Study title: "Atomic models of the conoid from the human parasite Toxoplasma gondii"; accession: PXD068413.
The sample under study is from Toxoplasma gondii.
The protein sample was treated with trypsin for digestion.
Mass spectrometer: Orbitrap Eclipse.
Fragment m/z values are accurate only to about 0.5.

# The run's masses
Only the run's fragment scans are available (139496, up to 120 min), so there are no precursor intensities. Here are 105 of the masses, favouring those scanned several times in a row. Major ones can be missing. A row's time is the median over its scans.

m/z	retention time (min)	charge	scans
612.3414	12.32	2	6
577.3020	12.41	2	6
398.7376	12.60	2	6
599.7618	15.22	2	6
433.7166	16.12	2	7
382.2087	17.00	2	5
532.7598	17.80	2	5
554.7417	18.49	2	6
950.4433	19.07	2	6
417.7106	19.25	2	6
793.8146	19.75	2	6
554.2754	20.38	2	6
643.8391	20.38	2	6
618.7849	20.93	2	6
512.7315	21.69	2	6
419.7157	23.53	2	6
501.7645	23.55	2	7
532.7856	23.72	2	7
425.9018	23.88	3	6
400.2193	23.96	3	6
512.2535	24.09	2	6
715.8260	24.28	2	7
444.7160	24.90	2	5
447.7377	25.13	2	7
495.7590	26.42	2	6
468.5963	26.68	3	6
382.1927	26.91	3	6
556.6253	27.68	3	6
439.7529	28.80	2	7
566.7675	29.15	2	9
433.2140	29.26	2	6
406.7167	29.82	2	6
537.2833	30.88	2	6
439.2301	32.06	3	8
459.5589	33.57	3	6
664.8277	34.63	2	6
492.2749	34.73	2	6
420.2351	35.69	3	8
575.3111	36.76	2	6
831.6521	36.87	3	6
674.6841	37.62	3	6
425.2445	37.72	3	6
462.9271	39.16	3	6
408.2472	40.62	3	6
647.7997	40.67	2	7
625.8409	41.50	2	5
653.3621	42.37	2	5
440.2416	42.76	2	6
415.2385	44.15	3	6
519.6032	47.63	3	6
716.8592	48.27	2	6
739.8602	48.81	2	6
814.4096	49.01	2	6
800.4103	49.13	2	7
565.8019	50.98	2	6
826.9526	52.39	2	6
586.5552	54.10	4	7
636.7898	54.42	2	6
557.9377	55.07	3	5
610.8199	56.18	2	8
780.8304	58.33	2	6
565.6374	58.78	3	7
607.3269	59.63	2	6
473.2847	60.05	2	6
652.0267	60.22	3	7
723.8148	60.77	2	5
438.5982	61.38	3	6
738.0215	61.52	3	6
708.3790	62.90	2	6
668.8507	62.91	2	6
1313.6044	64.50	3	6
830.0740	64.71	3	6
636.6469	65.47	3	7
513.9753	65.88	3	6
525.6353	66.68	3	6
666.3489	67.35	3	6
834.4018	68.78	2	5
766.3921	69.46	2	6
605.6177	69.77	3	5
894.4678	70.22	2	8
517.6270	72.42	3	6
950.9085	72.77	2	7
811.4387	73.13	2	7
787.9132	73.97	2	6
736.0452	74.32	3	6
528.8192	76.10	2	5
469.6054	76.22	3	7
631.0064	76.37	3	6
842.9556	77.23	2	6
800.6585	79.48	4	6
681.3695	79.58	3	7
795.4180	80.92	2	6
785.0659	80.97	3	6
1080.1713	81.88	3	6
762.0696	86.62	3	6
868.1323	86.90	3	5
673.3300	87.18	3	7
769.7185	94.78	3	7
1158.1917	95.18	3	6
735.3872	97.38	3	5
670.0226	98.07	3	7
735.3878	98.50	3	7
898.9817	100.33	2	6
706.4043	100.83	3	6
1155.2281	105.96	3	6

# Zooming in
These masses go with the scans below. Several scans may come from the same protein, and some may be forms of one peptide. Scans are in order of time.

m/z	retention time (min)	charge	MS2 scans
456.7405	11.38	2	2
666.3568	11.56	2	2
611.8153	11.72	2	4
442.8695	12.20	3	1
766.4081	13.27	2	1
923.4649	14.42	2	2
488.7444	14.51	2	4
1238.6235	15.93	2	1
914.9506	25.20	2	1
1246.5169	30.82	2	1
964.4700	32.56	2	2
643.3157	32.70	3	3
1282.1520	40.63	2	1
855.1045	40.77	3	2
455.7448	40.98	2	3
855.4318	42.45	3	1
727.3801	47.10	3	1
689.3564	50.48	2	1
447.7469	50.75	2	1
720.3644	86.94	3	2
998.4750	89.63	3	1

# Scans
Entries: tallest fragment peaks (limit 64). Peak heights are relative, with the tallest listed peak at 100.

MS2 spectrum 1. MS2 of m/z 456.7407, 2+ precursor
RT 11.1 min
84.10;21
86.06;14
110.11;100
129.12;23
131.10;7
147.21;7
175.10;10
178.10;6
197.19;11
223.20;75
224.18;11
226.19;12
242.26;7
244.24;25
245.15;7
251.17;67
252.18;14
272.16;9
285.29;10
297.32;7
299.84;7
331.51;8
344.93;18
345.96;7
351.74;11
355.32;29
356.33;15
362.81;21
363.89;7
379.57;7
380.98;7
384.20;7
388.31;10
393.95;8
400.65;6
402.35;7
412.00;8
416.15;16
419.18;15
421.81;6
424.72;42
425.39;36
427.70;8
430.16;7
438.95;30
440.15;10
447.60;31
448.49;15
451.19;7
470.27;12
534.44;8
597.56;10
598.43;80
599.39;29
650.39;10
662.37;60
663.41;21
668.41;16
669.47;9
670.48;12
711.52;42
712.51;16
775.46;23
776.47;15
Hits:
1. HLKDM[+15.9949]PR (prob. 0.85)
2. another sequence or form (prob. 0.15)
Matched peaks:
ion	m/z
a2	223.20
b2	251.17
y5	662.37
prec-H2O++	447.60
y6	775.46
y5 iso1	663.41
y3	419.18
immonium L/I	86.06
y1	175.10
y6++	388.31
y2	272.16
y4	534.44
y3-NH3	402.35

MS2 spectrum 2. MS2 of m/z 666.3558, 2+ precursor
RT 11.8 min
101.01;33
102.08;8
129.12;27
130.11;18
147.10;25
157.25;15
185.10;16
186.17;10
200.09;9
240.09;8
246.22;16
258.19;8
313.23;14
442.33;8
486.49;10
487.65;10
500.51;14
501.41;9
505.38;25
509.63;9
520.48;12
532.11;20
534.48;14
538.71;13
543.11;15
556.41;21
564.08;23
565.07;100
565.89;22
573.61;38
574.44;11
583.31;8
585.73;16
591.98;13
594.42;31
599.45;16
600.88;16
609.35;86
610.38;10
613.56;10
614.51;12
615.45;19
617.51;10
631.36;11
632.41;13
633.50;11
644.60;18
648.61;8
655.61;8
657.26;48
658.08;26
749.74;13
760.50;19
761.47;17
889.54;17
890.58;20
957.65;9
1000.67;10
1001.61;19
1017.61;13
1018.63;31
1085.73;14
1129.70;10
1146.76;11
Hits: no peptide assigned

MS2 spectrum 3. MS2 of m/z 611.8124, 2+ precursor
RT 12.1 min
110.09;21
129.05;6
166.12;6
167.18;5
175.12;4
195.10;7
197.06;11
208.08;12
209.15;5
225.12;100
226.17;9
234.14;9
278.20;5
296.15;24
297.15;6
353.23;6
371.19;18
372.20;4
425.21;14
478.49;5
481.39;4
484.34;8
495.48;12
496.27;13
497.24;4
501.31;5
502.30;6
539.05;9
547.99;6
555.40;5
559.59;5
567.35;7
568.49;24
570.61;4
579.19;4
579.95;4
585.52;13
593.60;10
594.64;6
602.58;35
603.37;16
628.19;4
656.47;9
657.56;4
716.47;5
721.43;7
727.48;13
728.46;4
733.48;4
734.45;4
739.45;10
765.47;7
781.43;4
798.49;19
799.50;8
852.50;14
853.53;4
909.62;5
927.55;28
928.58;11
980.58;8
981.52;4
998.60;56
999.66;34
Hits:
1. SHAEAATALHSK (prob. 0.99)
Matched peaks:
ion	m/z
b2	225.12
y10	998.60
prec-H2O++	602.58
y10 iso1	999.66
y9	927.55
y11++	568.49
b3	296.15
immonium H	110.09
y8	798.49
y3	371.19
b4	425.21
b9	852.50
y7	727.48
b5	496.27
b2-NH3	208.08
b10++	495.48
a2	197.06
y9 iso1	928.58
b8	739.45
b11++	539.05
y2	234.14
y6	656.47
y10-H2O	980.58
y4	484.34
y8 iso1	799.50
b6	567.35
b8-H2O	721.43
y3-H2O	353.23
y9-H2O	909.62
y5	555.40
b3-H2O	278.20
b9 iso1	853.53
y7 iso1	728.46
b5 iso1	497.24
y3 iso1	372.20
y6 iso1	657.56
y8-NH3	781.43

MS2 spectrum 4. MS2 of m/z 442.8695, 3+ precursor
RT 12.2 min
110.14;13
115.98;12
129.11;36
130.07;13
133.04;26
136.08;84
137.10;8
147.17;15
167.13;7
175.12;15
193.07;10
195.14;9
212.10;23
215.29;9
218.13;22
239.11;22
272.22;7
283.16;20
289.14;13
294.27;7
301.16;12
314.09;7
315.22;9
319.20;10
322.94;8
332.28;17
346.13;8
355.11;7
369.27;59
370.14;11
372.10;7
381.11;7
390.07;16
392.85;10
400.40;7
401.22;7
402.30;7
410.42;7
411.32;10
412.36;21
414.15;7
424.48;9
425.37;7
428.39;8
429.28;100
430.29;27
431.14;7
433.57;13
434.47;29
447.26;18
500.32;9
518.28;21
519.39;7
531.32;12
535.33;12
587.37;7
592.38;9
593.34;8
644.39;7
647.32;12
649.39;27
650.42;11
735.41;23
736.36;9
Hits:
1. KTC[+57.0215]GAC[+57.0215]GYPNAK (prob. 0.99)
Matched peaks:
ion	m/z
y4	429.28
immonium Y	136.08
y1-H2O	129.11
y4 iso1	430.29
y6	649.39
b7	735.41
y2	218.13
b5	518.28
b4	447.26
y3	332.28
y1	147.17
y6 iso1	650.42
y4-H2O	411.32
y3-NH3	315.22
y5	592.38
b7 iso1	736.36
b5-H2O	500.32
y4++ or b4-H2O++	215.29
b5 iso1	519.39

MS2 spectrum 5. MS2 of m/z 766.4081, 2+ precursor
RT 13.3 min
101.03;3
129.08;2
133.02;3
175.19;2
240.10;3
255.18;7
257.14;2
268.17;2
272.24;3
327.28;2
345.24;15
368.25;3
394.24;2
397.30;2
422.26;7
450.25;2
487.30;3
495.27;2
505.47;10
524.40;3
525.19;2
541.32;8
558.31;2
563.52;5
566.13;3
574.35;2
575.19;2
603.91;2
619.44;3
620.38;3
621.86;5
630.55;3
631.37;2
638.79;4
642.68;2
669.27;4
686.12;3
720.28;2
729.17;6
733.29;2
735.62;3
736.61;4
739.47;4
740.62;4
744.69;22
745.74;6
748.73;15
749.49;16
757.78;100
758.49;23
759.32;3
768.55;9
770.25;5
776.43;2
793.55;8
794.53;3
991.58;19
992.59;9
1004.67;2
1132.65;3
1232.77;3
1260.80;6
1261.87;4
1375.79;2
Hits:
1. QQQRPTPPAQQPR (prob. 0.99)
Matched peaks:
ion	m/z
prec-H2O++	757.78
y9	991.58
y9 iso1	992.59
y7	793.55
b4	541.32
y2-NH3	255.18
b11	1260.80
b6	739.47
b11 iso1	1261.87
b10	1132.65
y7 iso1	794.53
y2	272.24
b2-NH3	240.10
b3-NH3	368.25
b4-NH3	524.40
a11	1232.77
y10++	574.35
y1	175.19
b9	1004.67
b2	257.14

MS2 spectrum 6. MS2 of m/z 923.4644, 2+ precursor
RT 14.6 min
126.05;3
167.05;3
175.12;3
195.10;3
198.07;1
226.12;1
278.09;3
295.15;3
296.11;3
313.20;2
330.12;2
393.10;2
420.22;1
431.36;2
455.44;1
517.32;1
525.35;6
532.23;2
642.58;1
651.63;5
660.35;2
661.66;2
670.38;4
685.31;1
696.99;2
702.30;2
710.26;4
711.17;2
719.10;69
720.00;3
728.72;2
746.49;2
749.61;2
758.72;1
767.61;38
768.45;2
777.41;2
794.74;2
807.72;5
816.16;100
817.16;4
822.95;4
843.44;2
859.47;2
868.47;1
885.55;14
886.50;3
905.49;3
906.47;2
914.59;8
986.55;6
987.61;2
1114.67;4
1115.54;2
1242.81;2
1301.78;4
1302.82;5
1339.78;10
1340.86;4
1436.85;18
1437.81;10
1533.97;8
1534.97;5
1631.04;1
Hits:
1. QSPPPPQQTPQQTQQR (prob. 0.99)
Matched peaks:
ion	m/z
y14++	816.16
y12++	719.10
y13++	767.61
y12	1436.85
y7	885.55
y12 iso1	1437.81
y11	1339.78
y13	1533.97
prec-H2O++	914.59
y8	986.55
y13 iso1	1534.97
y11 iso1	1340.86
y11++	670.38
y9	1114.67
y7 iso1	886.50
b3-H2O	295.15
y1	175.12
y9 iso1	1115.54
y10	1242.81
y4	532.23
b3	313.20
y8 iso1	987.61
b8-NH3	843.44
y3	431.36

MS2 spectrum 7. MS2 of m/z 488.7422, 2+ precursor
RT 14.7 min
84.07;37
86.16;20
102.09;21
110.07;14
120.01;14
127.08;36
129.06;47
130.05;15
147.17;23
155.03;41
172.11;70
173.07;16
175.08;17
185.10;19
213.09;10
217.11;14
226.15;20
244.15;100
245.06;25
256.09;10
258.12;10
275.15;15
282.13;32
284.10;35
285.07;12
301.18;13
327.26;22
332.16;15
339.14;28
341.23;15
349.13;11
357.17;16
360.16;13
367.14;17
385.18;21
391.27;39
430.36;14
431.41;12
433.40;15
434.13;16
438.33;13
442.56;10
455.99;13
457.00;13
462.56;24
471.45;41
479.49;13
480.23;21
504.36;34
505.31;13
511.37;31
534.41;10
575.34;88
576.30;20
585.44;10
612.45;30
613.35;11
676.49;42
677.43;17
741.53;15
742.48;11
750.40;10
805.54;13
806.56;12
Hits:
1. GNETALM[+15.9949]PK (prob. 0.99)
Matched peaks:
ion	m/z
y2	244.15
y5	575.34
b2	172.11
y1-H2O	129.06
y6	676.49
b2-NH3	155.03
y3	391.27
b3-NH3	284.10
y4	504.36
y1	147.17
b4-NH3	385.18
immonium L/I	86.16
y5 iso1	576.30
y6 iso1	677.43
y7	805.54
b3	301.18
y4 iso1	505.31

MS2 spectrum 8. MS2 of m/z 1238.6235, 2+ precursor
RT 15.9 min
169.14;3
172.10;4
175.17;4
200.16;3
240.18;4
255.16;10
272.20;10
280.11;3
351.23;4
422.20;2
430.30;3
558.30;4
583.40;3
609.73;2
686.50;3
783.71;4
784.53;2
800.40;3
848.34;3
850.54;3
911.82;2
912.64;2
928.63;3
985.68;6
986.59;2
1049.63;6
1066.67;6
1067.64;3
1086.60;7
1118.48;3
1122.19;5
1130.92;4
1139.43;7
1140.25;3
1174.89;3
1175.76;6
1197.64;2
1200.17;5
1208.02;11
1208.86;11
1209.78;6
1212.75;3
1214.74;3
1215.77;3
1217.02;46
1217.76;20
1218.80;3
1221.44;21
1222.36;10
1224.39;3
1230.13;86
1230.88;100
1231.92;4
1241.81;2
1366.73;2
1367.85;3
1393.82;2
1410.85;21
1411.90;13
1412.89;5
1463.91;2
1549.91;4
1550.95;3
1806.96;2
Hits:
1. QAPAASQQQRPVQTGGANQGAGTPR (prob. 0.99)
Matched peaks:
ion	m/z
y15	1410.85
y15 iso1	1411.90
y2	272.20
y2-NH3	255.16
y12	1086.60
y11	985.68
b10	1066.67
b10-NH3	1049.63
a2	172.10
y1	175.17
b4-NH3	351.23
y16-NH3	1549.91
y6	558.30
b3-NH3	280.11
b2	200.16
y13	1214.74
y4	430.30
b10 iso1	1067.64
y24++	1174.89
y7	686.50
y13 iso1	1215.77
y10	928.63
y16-NH3 iso1	1550.95
y8	800.40
b5-NH3	422.20
y11 iso1	986.59
y15-NH3	1393.82
y13-NH3	1197.64
a14	1463.91

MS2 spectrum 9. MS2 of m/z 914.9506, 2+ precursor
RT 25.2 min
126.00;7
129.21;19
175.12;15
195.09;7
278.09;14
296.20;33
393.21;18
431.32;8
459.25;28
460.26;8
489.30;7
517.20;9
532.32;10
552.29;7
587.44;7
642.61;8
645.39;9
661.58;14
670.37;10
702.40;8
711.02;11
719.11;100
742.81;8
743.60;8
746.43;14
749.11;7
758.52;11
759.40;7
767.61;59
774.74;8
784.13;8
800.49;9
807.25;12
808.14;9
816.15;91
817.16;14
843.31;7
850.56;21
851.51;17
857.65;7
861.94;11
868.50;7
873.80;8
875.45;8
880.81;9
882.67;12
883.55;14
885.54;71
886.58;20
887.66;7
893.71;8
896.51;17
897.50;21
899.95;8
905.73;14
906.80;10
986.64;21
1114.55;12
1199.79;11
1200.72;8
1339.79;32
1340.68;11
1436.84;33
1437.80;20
Compared with scan 6, the neutral mass is about 17.03 Da lighter. The peaks in common include scan 6's y8, y9, y11, y11++, y12, y12++, y13++ and y14++. Moved by the same mass: scan 6's b3 to 296.20.
Hits:
1. [-17.0265]-QSPPPPQQTPQQTQQR (prob. 0.99)
Matched peaks:
ion	m/z
y12++	719.11
y14++	816.15
y7	885.54
y13++	767.61
y12	1436.84
b3	296.20
y11	1339.79
y8	986.64
y15-H2O++	850.56
y12 iso1	1437.80
y7 iso1	886.58
b4	393.21
y1	175.12
b3-H2O	278.09
y11-H2O++	661.58
y9	1114.55
y11 iso1	1340.68
y13-H2O++	758.52
y4	532.32
y11++	670.37
y3	431.32
b6	587.44
y7-NH3	868.50

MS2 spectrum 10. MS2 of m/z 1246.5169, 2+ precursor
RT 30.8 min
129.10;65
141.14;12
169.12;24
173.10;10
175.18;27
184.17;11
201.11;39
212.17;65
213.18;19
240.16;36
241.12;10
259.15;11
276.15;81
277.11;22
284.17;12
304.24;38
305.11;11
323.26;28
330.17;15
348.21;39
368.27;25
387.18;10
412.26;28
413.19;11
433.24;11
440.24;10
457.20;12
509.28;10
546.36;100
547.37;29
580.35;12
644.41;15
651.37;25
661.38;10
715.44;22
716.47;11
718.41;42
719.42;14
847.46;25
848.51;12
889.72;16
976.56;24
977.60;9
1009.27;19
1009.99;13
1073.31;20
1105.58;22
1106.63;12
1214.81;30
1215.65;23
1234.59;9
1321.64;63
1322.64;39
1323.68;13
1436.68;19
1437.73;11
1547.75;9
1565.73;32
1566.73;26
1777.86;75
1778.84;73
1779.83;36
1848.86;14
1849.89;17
Hits:
1. AEM[+15.9949]KPAAPDEDSEEEEGDLEER (prob. 0.99)
Matched peaks:
ion	m/z
y4	546.36
y15	1777.86
y15 iso1	1778.84
y11	1321.64
y6	718.41
b2	201.11
b3	348.21
y11 iso1	1322.64
y2	304.24
y13	1565.73
y4 iso1	547.37
y1	175.18
y13 iso1	1566.73
y7	847.46
y8	976.56
b7	715.44
y9	1105.58
y19++	1073.31
y12	1436.68
y18++	1009.27
y16 iso1	1849.89
y15++	889.72
b3-H2O	330.17
b6	644.41
y6 iso1	719.42
y16	1848.86
y9 iso1	1106.63
y7 iso1	848.51
y12 iso1	1437.73
b7 iso1	716.47
b2-NH3	184.17
y3	433.24
a2	173.10
y5	661.38
y10	1234.59
y13-H2O	1547.75
y8 iso1	977.60

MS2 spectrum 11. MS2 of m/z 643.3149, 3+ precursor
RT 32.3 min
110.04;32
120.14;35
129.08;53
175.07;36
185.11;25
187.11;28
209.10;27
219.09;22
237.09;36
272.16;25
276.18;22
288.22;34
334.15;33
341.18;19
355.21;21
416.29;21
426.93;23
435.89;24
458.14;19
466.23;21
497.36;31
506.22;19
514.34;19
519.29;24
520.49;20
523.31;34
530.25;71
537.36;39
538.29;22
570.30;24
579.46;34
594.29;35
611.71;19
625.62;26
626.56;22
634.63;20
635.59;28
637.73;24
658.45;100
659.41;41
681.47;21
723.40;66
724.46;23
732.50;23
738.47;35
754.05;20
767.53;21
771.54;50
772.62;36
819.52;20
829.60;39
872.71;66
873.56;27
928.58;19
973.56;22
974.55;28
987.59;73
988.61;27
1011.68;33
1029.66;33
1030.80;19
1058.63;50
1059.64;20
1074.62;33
Hits:
1. HVQTAGEM[+15.9949]ADTLQNQLR (prob. 0.99)
Matched peaks:
ion	m/z
y5	658.45
y8	987.59
y4 or y9++	530.25
y7	872.71
b7	723.40
y9	1058.63
y6	771.54
y5 iso1	659.41
b5	537.36
y1	175.07
b2	237.09
b6	594.29
b11++	579.46
y2	288.22
immonium H	110.04
y7 iso1	873.56
y8 iso1	988.61
prec-H2O+++	637.73
b8++	435.89
b5-H2O	519.29
b11-H2O++	570.30
b7 iso1	724.46
b8-H2O++	426.93
b2-H2O	219.09
y3	416.29
b4	466.23
y9 iso1	1059.64

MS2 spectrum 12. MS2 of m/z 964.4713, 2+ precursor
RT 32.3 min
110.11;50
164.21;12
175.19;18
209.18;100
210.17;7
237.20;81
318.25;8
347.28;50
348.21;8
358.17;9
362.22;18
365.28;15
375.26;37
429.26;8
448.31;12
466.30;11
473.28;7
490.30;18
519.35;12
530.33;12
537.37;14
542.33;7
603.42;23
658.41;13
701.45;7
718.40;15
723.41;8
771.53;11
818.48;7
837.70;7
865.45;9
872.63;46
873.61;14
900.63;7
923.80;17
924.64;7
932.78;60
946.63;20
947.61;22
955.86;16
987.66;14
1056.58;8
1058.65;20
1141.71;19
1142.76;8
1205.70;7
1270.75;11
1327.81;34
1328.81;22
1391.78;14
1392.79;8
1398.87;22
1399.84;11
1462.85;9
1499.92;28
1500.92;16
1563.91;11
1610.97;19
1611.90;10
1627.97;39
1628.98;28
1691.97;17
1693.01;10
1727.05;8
Same neutral mass as scan 11, at another charge and at about the same time. Recurring here: that scan's b5, b7, y1, y5, y6, y7, y8 and y9.
Hits:
1. HVQTAGEM[+15.9949]ADTLQNQLR (prob. 0.99)
Matched peaks:
ion	m/z
a2	209.18
b2	237.20
b3-H2O	347.28
y7	872.63
y10++	603.42
b13	1398.87
y9	1058.65
y1	175.19
y15	1691.97
prec-H2O++	955.86
b3	365.28
y12	1391.78
y8	987.66
b5	537.37
y7 iso1	873.61
y5	658.41
b4-H2O	448.31
y4	530.33
b5-H2O	519.35
b4	466.30
y14	1563.91
b13 iso1	1399.84
y6	771.53
b12	1270.75
y15 iso1	1693.01
y13	1462.85
b7	723.41
y12 iso1	1392.79
b10	1056.58
y15-H2O++	837.70
y10	1205.70

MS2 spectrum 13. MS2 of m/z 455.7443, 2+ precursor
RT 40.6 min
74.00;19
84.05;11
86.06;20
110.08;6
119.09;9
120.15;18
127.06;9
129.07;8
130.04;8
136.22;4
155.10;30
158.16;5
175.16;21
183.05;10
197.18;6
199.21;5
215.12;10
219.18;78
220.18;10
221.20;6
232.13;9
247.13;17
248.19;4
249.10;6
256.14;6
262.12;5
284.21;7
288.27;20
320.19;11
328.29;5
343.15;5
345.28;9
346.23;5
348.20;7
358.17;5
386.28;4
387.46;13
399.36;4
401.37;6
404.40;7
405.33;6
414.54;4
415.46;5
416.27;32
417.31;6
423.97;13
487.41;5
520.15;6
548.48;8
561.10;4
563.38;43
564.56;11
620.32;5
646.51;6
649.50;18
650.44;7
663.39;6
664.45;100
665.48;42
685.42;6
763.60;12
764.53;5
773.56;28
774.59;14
Hits:
1. M[+15.9949]VTFAIGR (prob. 0.99)
Matched peaks:
ion	m/z
y6	664.45
a2	219.18
y5	563.38
y6 iso1	665.48
y4	416.27
y1	175.16
immonium L/I	86.06
immonium F	120.15
b2	247.13
y7	763.60
y5 iso1	564.56
a3	320.19
y2-NH3	215.12
y2	232.13
y3	345.28
b3	348.20
y4 iso1	417.31
y1-NH3	158.16
y7 iso1	764.53
y3-NH3	328.29
y4-NH3	399.36

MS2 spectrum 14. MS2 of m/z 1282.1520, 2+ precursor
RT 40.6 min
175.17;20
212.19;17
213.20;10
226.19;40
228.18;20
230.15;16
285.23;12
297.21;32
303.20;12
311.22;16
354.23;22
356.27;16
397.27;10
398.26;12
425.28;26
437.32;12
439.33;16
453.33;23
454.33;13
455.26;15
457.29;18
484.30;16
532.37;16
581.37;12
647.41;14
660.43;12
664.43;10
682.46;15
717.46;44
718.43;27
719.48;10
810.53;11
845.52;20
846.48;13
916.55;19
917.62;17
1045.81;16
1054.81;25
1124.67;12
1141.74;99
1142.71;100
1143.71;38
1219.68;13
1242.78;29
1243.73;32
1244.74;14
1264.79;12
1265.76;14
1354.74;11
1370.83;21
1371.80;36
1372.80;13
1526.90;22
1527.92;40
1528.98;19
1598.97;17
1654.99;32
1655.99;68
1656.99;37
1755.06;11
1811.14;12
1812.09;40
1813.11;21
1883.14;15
Hits:
1. AGVQTPQAGVGAGVQTPQAQGGATQQR (prob. 0.99)
Matched peaks:
ion	m/z
y11	1141.74
y7	717.46
y17	1654.99
y12	1242.78
y7 iso1	718.43
y15	1526.90
y13	1370.83
y8	845.52
b3	228.18
y1	175.17
y9	916.55
b5	457.29
b4	356.27
b5-H2O	439.33
y4	532.37
b7	682.46
y8 iso1	846.48
y11-NH3	1124.67
y2	303.20
y2-H2O	285.23
y6	660.43
y19	1811.14
b9	810.53
b7-H2O	664.43

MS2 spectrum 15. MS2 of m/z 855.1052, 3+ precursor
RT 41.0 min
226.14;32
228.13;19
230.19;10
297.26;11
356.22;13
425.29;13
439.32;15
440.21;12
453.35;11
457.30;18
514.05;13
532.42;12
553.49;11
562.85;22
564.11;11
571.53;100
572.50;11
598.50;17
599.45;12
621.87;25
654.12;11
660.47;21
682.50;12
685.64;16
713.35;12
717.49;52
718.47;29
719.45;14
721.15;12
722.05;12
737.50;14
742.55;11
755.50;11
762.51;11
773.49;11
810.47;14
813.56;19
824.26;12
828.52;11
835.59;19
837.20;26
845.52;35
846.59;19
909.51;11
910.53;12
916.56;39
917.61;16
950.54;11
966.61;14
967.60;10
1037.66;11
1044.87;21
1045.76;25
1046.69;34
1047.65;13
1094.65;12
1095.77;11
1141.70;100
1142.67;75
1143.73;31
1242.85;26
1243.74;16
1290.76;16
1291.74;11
The same neutral mass as scan 14, in a different charge state and at about the same time. The peaks in common include scan 14's b9, y4, y6, y7, y8, y9, y11 and y12.
Hits:
1. AGVQTPQAGVGAGVQTPQAQGGATQQR (prob. 0.99)
Matched peaks:
ion	m/z
y11++	571.53
y11	1141.70
y11 iso1	1142.67
y7	717.49
y9	916.56
y8	845.52
y7 iso1	718.47
y12	1242.85
y6	660.47
y8 iso1	846.59
b5	457.30
y9 iso1	917.61
y12 iso1	1243.74
b5-H2O	439.32
b9	810.47
b11	966.61
b4	356.22
b13	1094.65
y4	532.42
b7	682.50
b10	909.51
b13 iso1	1095.77
b12	1037.66
b11 iso1	967.60

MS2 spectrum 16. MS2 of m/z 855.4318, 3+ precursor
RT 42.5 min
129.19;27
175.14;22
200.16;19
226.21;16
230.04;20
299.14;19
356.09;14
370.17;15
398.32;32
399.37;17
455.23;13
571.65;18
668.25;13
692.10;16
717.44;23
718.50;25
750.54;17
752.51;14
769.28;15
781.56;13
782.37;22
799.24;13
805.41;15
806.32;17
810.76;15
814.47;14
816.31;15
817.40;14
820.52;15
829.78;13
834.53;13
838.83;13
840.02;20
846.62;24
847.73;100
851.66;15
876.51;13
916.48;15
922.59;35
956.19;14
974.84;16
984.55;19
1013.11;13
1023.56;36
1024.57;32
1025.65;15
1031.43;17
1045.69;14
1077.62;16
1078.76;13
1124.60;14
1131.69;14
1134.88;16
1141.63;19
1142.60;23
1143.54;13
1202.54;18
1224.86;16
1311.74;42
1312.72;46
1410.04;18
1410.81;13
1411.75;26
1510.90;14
Hits:
1. AGVQTPQAGVGAGVQTPQ[+0.9840]AQGGATQQR (prob. 0.10)
2. AGVQTPQAGVGAGVQTPQAQ[+0.9840]GGATQQR (prob. 0.10)
3. AGVQTPQAGVGAGVQTPQAQGGATQQ[+0.9840]R (prob. 0.10)
4. AGVQTPQAGVGAGVQTPQAQGGATQ[+0.9840]QR (prob. 0.05)
5. another sequence or form (prob. 0.65)
The site of the modification is ambiguous.
Matched peaks for the leading candidate:
ion	m/z
b2	129.19
y7	717.44
y11	1142.60
y1	175.14
a3	200.16
b19-H2O++	851.66
y9	916.48
b25++	1131.69
y10	1045.69
y11-H2O	1124.60
b4	356.09
y11 iso1	1143.54

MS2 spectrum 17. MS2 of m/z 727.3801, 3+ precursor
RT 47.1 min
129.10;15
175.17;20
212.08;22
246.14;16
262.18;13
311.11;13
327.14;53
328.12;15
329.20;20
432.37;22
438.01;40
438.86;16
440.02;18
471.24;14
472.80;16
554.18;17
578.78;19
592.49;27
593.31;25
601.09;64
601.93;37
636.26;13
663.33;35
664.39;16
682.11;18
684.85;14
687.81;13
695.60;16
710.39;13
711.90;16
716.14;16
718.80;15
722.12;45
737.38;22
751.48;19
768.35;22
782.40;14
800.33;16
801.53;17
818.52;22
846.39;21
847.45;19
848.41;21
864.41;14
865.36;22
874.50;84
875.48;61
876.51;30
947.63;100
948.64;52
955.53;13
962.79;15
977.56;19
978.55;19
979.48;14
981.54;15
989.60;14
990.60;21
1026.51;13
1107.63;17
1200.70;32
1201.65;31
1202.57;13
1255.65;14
Hits:
1. KKGTYSFIVSNHQWLESR (prob. 0.99)
Matched peaks:
ion	m/z
y6	818.52
y1	175.17
y9++	578.78
b12++	682.11
y6-H2O	800.33
y16++	962.79
b2++	129.10
y11++ or y17+++	684.85
y10	1255.65
y7	955.53
y2	262.18
y17++	1026.51

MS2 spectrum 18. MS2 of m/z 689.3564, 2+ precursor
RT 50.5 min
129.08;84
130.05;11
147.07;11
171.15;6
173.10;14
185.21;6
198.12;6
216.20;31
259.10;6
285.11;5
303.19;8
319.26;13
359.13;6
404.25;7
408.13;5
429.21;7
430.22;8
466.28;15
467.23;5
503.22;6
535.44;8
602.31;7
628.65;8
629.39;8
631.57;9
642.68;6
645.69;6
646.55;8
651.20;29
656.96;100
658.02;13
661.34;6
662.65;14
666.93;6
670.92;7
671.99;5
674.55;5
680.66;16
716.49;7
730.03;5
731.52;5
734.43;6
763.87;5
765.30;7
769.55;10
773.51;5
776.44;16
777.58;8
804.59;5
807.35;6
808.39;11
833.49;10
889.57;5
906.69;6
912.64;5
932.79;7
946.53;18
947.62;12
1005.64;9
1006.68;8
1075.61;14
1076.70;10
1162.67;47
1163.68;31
Hits:
1. SKSEGLFYFTAK (prob. 0.99)
Matched peaks:
ion	m/z
y1-H2O	129.08
y10	1162.67
b2	216.20
y10 iso1	1163.68
y8	946.53
y6	776.44
prec-H2O++	680.66
y4	466.28
y9	1075.61
y3	319.26
y8 iso1	947.62
y1	147.07
y9 iso1	1076.70
y5	629.39
b3	303.19
y6 iso1	777.58
b6	602.31
a4	404.25
b2-H2O	198.12
b8	912.64
b3-H2O	285.11
y4 iso1	467.23
b7-H2O	731.52
y7	889.57

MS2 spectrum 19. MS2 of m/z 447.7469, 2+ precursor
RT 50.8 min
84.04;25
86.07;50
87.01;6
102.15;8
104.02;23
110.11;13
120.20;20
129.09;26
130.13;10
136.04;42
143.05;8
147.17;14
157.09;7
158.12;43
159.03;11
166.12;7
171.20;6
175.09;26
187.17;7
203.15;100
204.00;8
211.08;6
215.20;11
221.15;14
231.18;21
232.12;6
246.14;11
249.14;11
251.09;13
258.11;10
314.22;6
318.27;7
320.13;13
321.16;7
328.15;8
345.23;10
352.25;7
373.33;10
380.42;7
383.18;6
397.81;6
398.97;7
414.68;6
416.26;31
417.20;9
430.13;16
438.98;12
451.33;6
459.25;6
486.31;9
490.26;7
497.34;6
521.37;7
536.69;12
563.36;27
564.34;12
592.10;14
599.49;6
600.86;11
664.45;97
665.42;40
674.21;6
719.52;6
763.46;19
Against scan 13, this peptide measures about 15.99 Da lighter. Recurring here: scan 13's y1, y2, y3, y4, y5, y6 and y7. Shifted by that mass: that scan's b2 to 231.18.
Hits:
1. MVTFAIGR (prob. 0.99)
Matched peaks:
ion	m/z
a2	203.15
y6	664.45
immonium L/I	86.07
y1-NH3	158.12
y6 iso1	665.42
y4	416.26
y5	563.36
y1	175.09
b2	231.18
immonium F	120.20
y7	763.46
prec-H2O++	438.98
y5 iso1	564.34
y3	345.23
y4 iso1	417.20
y1-H2O	157.09
b3-H2O	314.22
a4	451.33
y2	232.12

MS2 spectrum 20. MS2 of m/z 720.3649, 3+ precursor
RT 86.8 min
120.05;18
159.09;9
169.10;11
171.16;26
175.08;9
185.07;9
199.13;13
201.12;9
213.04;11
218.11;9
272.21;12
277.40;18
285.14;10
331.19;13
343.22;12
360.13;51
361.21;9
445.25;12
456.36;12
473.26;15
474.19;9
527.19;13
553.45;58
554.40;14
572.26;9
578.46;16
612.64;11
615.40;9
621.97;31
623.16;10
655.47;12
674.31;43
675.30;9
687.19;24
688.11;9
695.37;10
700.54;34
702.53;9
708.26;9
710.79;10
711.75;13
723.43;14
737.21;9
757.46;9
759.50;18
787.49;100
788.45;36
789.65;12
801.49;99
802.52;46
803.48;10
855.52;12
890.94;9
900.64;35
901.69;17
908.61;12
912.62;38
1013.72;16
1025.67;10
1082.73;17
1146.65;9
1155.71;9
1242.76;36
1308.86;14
Hits:
1. HM[+15.9949]QNFIPDM[+15.9949]LVTFPLAPR (prob. 0.99)
Matched peaks:
ion	m/z
b6	787.49
y7	801.49
y5	553.45
y7 iso1	802.52
b5	674.31
b6 iso1	788.45
y8	900.64
y6	700.54
y12++	687.19
immonium F	120.05
y5++	277.40
a6	759.50
y8 iso1	901.69
y9	1013.72
y5 iso1	554.40
b4	527.19
y3	343.22
y2	272.21
y4	456.36
b2	285.14
y1	175.08
b9	1146.65
b5 iso1	675.30

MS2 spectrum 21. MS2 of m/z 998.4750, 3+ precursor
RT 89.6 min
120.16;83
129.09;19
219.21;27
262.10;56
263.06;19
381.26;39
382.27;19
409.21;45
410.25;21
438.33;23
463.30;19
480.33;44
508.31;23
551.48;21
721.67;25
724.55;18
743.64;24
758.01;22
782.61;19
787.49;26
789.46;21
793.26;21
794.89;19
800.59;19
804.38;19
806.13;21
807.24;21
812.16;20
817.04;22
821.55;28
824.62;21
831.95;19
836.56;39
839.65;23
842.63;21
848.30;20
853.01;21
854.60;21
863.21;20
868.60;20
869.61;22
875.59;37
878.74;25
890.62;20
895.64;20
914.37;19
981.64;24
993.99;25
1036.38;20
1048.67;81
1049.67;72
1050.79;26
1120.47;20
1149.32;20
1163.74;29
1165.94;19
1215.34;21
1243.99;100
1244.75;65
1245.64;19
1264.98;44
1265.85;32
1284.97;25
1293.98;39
Hits:
1. GGFFVGGDEGSASVDFSITDPDGDIIYKK (prob. 0.90)
Matched peaks:
ion	m/z
y24++	1243.99
immonium F	120.16
y9	1048.67
b3	262.10
b4	409.21
y11	1264.98
y7	836.56
y11 iso1	1265.85
y10	1163.74
b5	508.31
y3	438.33
y23++	1215.34
y4	551.48
y19++	1036.38
b24++	1165.94

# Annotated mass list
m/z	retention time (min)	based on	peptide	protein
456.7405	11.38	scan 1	HLKDM[+15.9949]PR	RPL37
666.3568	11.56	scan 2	unknown	-
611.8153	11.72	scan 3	SHAEAATALHSK	Emp24/gp25L/p24 family protein (A0A125YIQ0)
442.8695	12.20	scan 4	KTC[+57.0215]GAC[+57.0215]GYPNAK	RPL37
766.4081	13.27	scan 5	QQQRPTPPAQQPR	Emp24/gp25L/p24 family protein (A0A125YIQ0)
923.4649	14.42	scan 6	QSPPPPQQTPQQTQQR	Emp24/gp25L/p24 family protein (A0A125YIQ0)
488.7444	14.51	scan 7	GNETALM[+15.9949]PK	Emp24/gp25L/p24 family protein (A0A125YIQ0)
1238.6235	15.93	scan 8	QAPAASQQQRPVQTGGANQGAGTPR	Emp24/gp25L/p24 family protein (A0A125YIQ0)
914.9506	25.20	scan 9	[-17.0265]-QSPPPPQQTPQQTQQR	Emp24/gp25L/p24 family protein (A0A125YIQ0)
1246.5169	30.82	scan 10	AEM[+15.9949]KPAAPDEDSEEEEGDLEER	Emp24/gp25L/p24 family protein (A0A125YIQ0)
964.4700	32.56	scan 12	HVQTAGEM[+15.9949]ADTLQNQLR	Emp24/gp25L/p24 family protein (A0A125YIQ0)
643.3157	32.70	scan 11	HVQTAGEM[+15.9949]ADTLQNQLR	Emp24/gp25L/p24 family protein (A0A125YIQ0)
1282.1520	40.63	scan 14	AGVQTPQAGVGAGVQTPQAQGGATQQR	Emp24/gp25L/p24 family protein (A0A125YIQ0)
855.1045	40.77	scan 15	AGVQTPQAGVGAGVQTPQAQGGATQQR	Emp24/gp25L/p24 family protein (A0A125YIQ0)
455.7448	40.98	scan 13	M[+15.9949]VTFAIGR	Emp24/gp25L/p24 family protein (A0A125YIQ0)
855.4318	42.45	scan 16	AGVQTPQAGVGAGVQTPQ[+0.9840]AQGGATQQR (only a guess)	Emp24/gp25L/p24 family protein (A0A125YIQ0), if the peptide is right
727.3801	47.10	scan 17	KKGTYSFIVSNHQWLESR	Emp24/gp25L/p24 family protein (A0A125YIQ0)
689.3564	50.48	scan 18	SKSEGLFYFTAK	Emp24/gp25L/p24 family protein (A0A125YIQ0)
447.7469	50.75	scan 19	MVTFAIGR	Emp24/gp25L/p24 family protein (A0A125YIQ0)
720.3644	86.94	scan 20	HM[+15.9949]QNFIPDM[+15.9949]LVTFPLAPR	Emp24/gp25L/p24 family protein (A0A125YIQ0)
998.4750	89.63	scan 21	GGFFVGGDEGSASVDFSITDPDGDIIYKK	Emp24/gp25L/p24 family protein (A0A125YIQ0)

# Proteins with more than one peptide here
- Scans 1 and 4: 2 peptides of Ribosomal protein L37 (RPL37, A0A125YUV2). These scans cover residues 35-46 and 69-75 of its 98 residues.
- Scans 3, 5, 6, 7, 8, 9, 10, 11, 12, 13, 14, 15, 17, 18, 19, 20 and 21: 13 peptides of Emp24/gp25L/p24 family protein (TGME49_310750, A0A125YIQ0). These scans cover residues 256-284, 303-354, 365-386, 413-430, 450-542 and 557-568 of its 601 residues. Scan 16 may belong here too.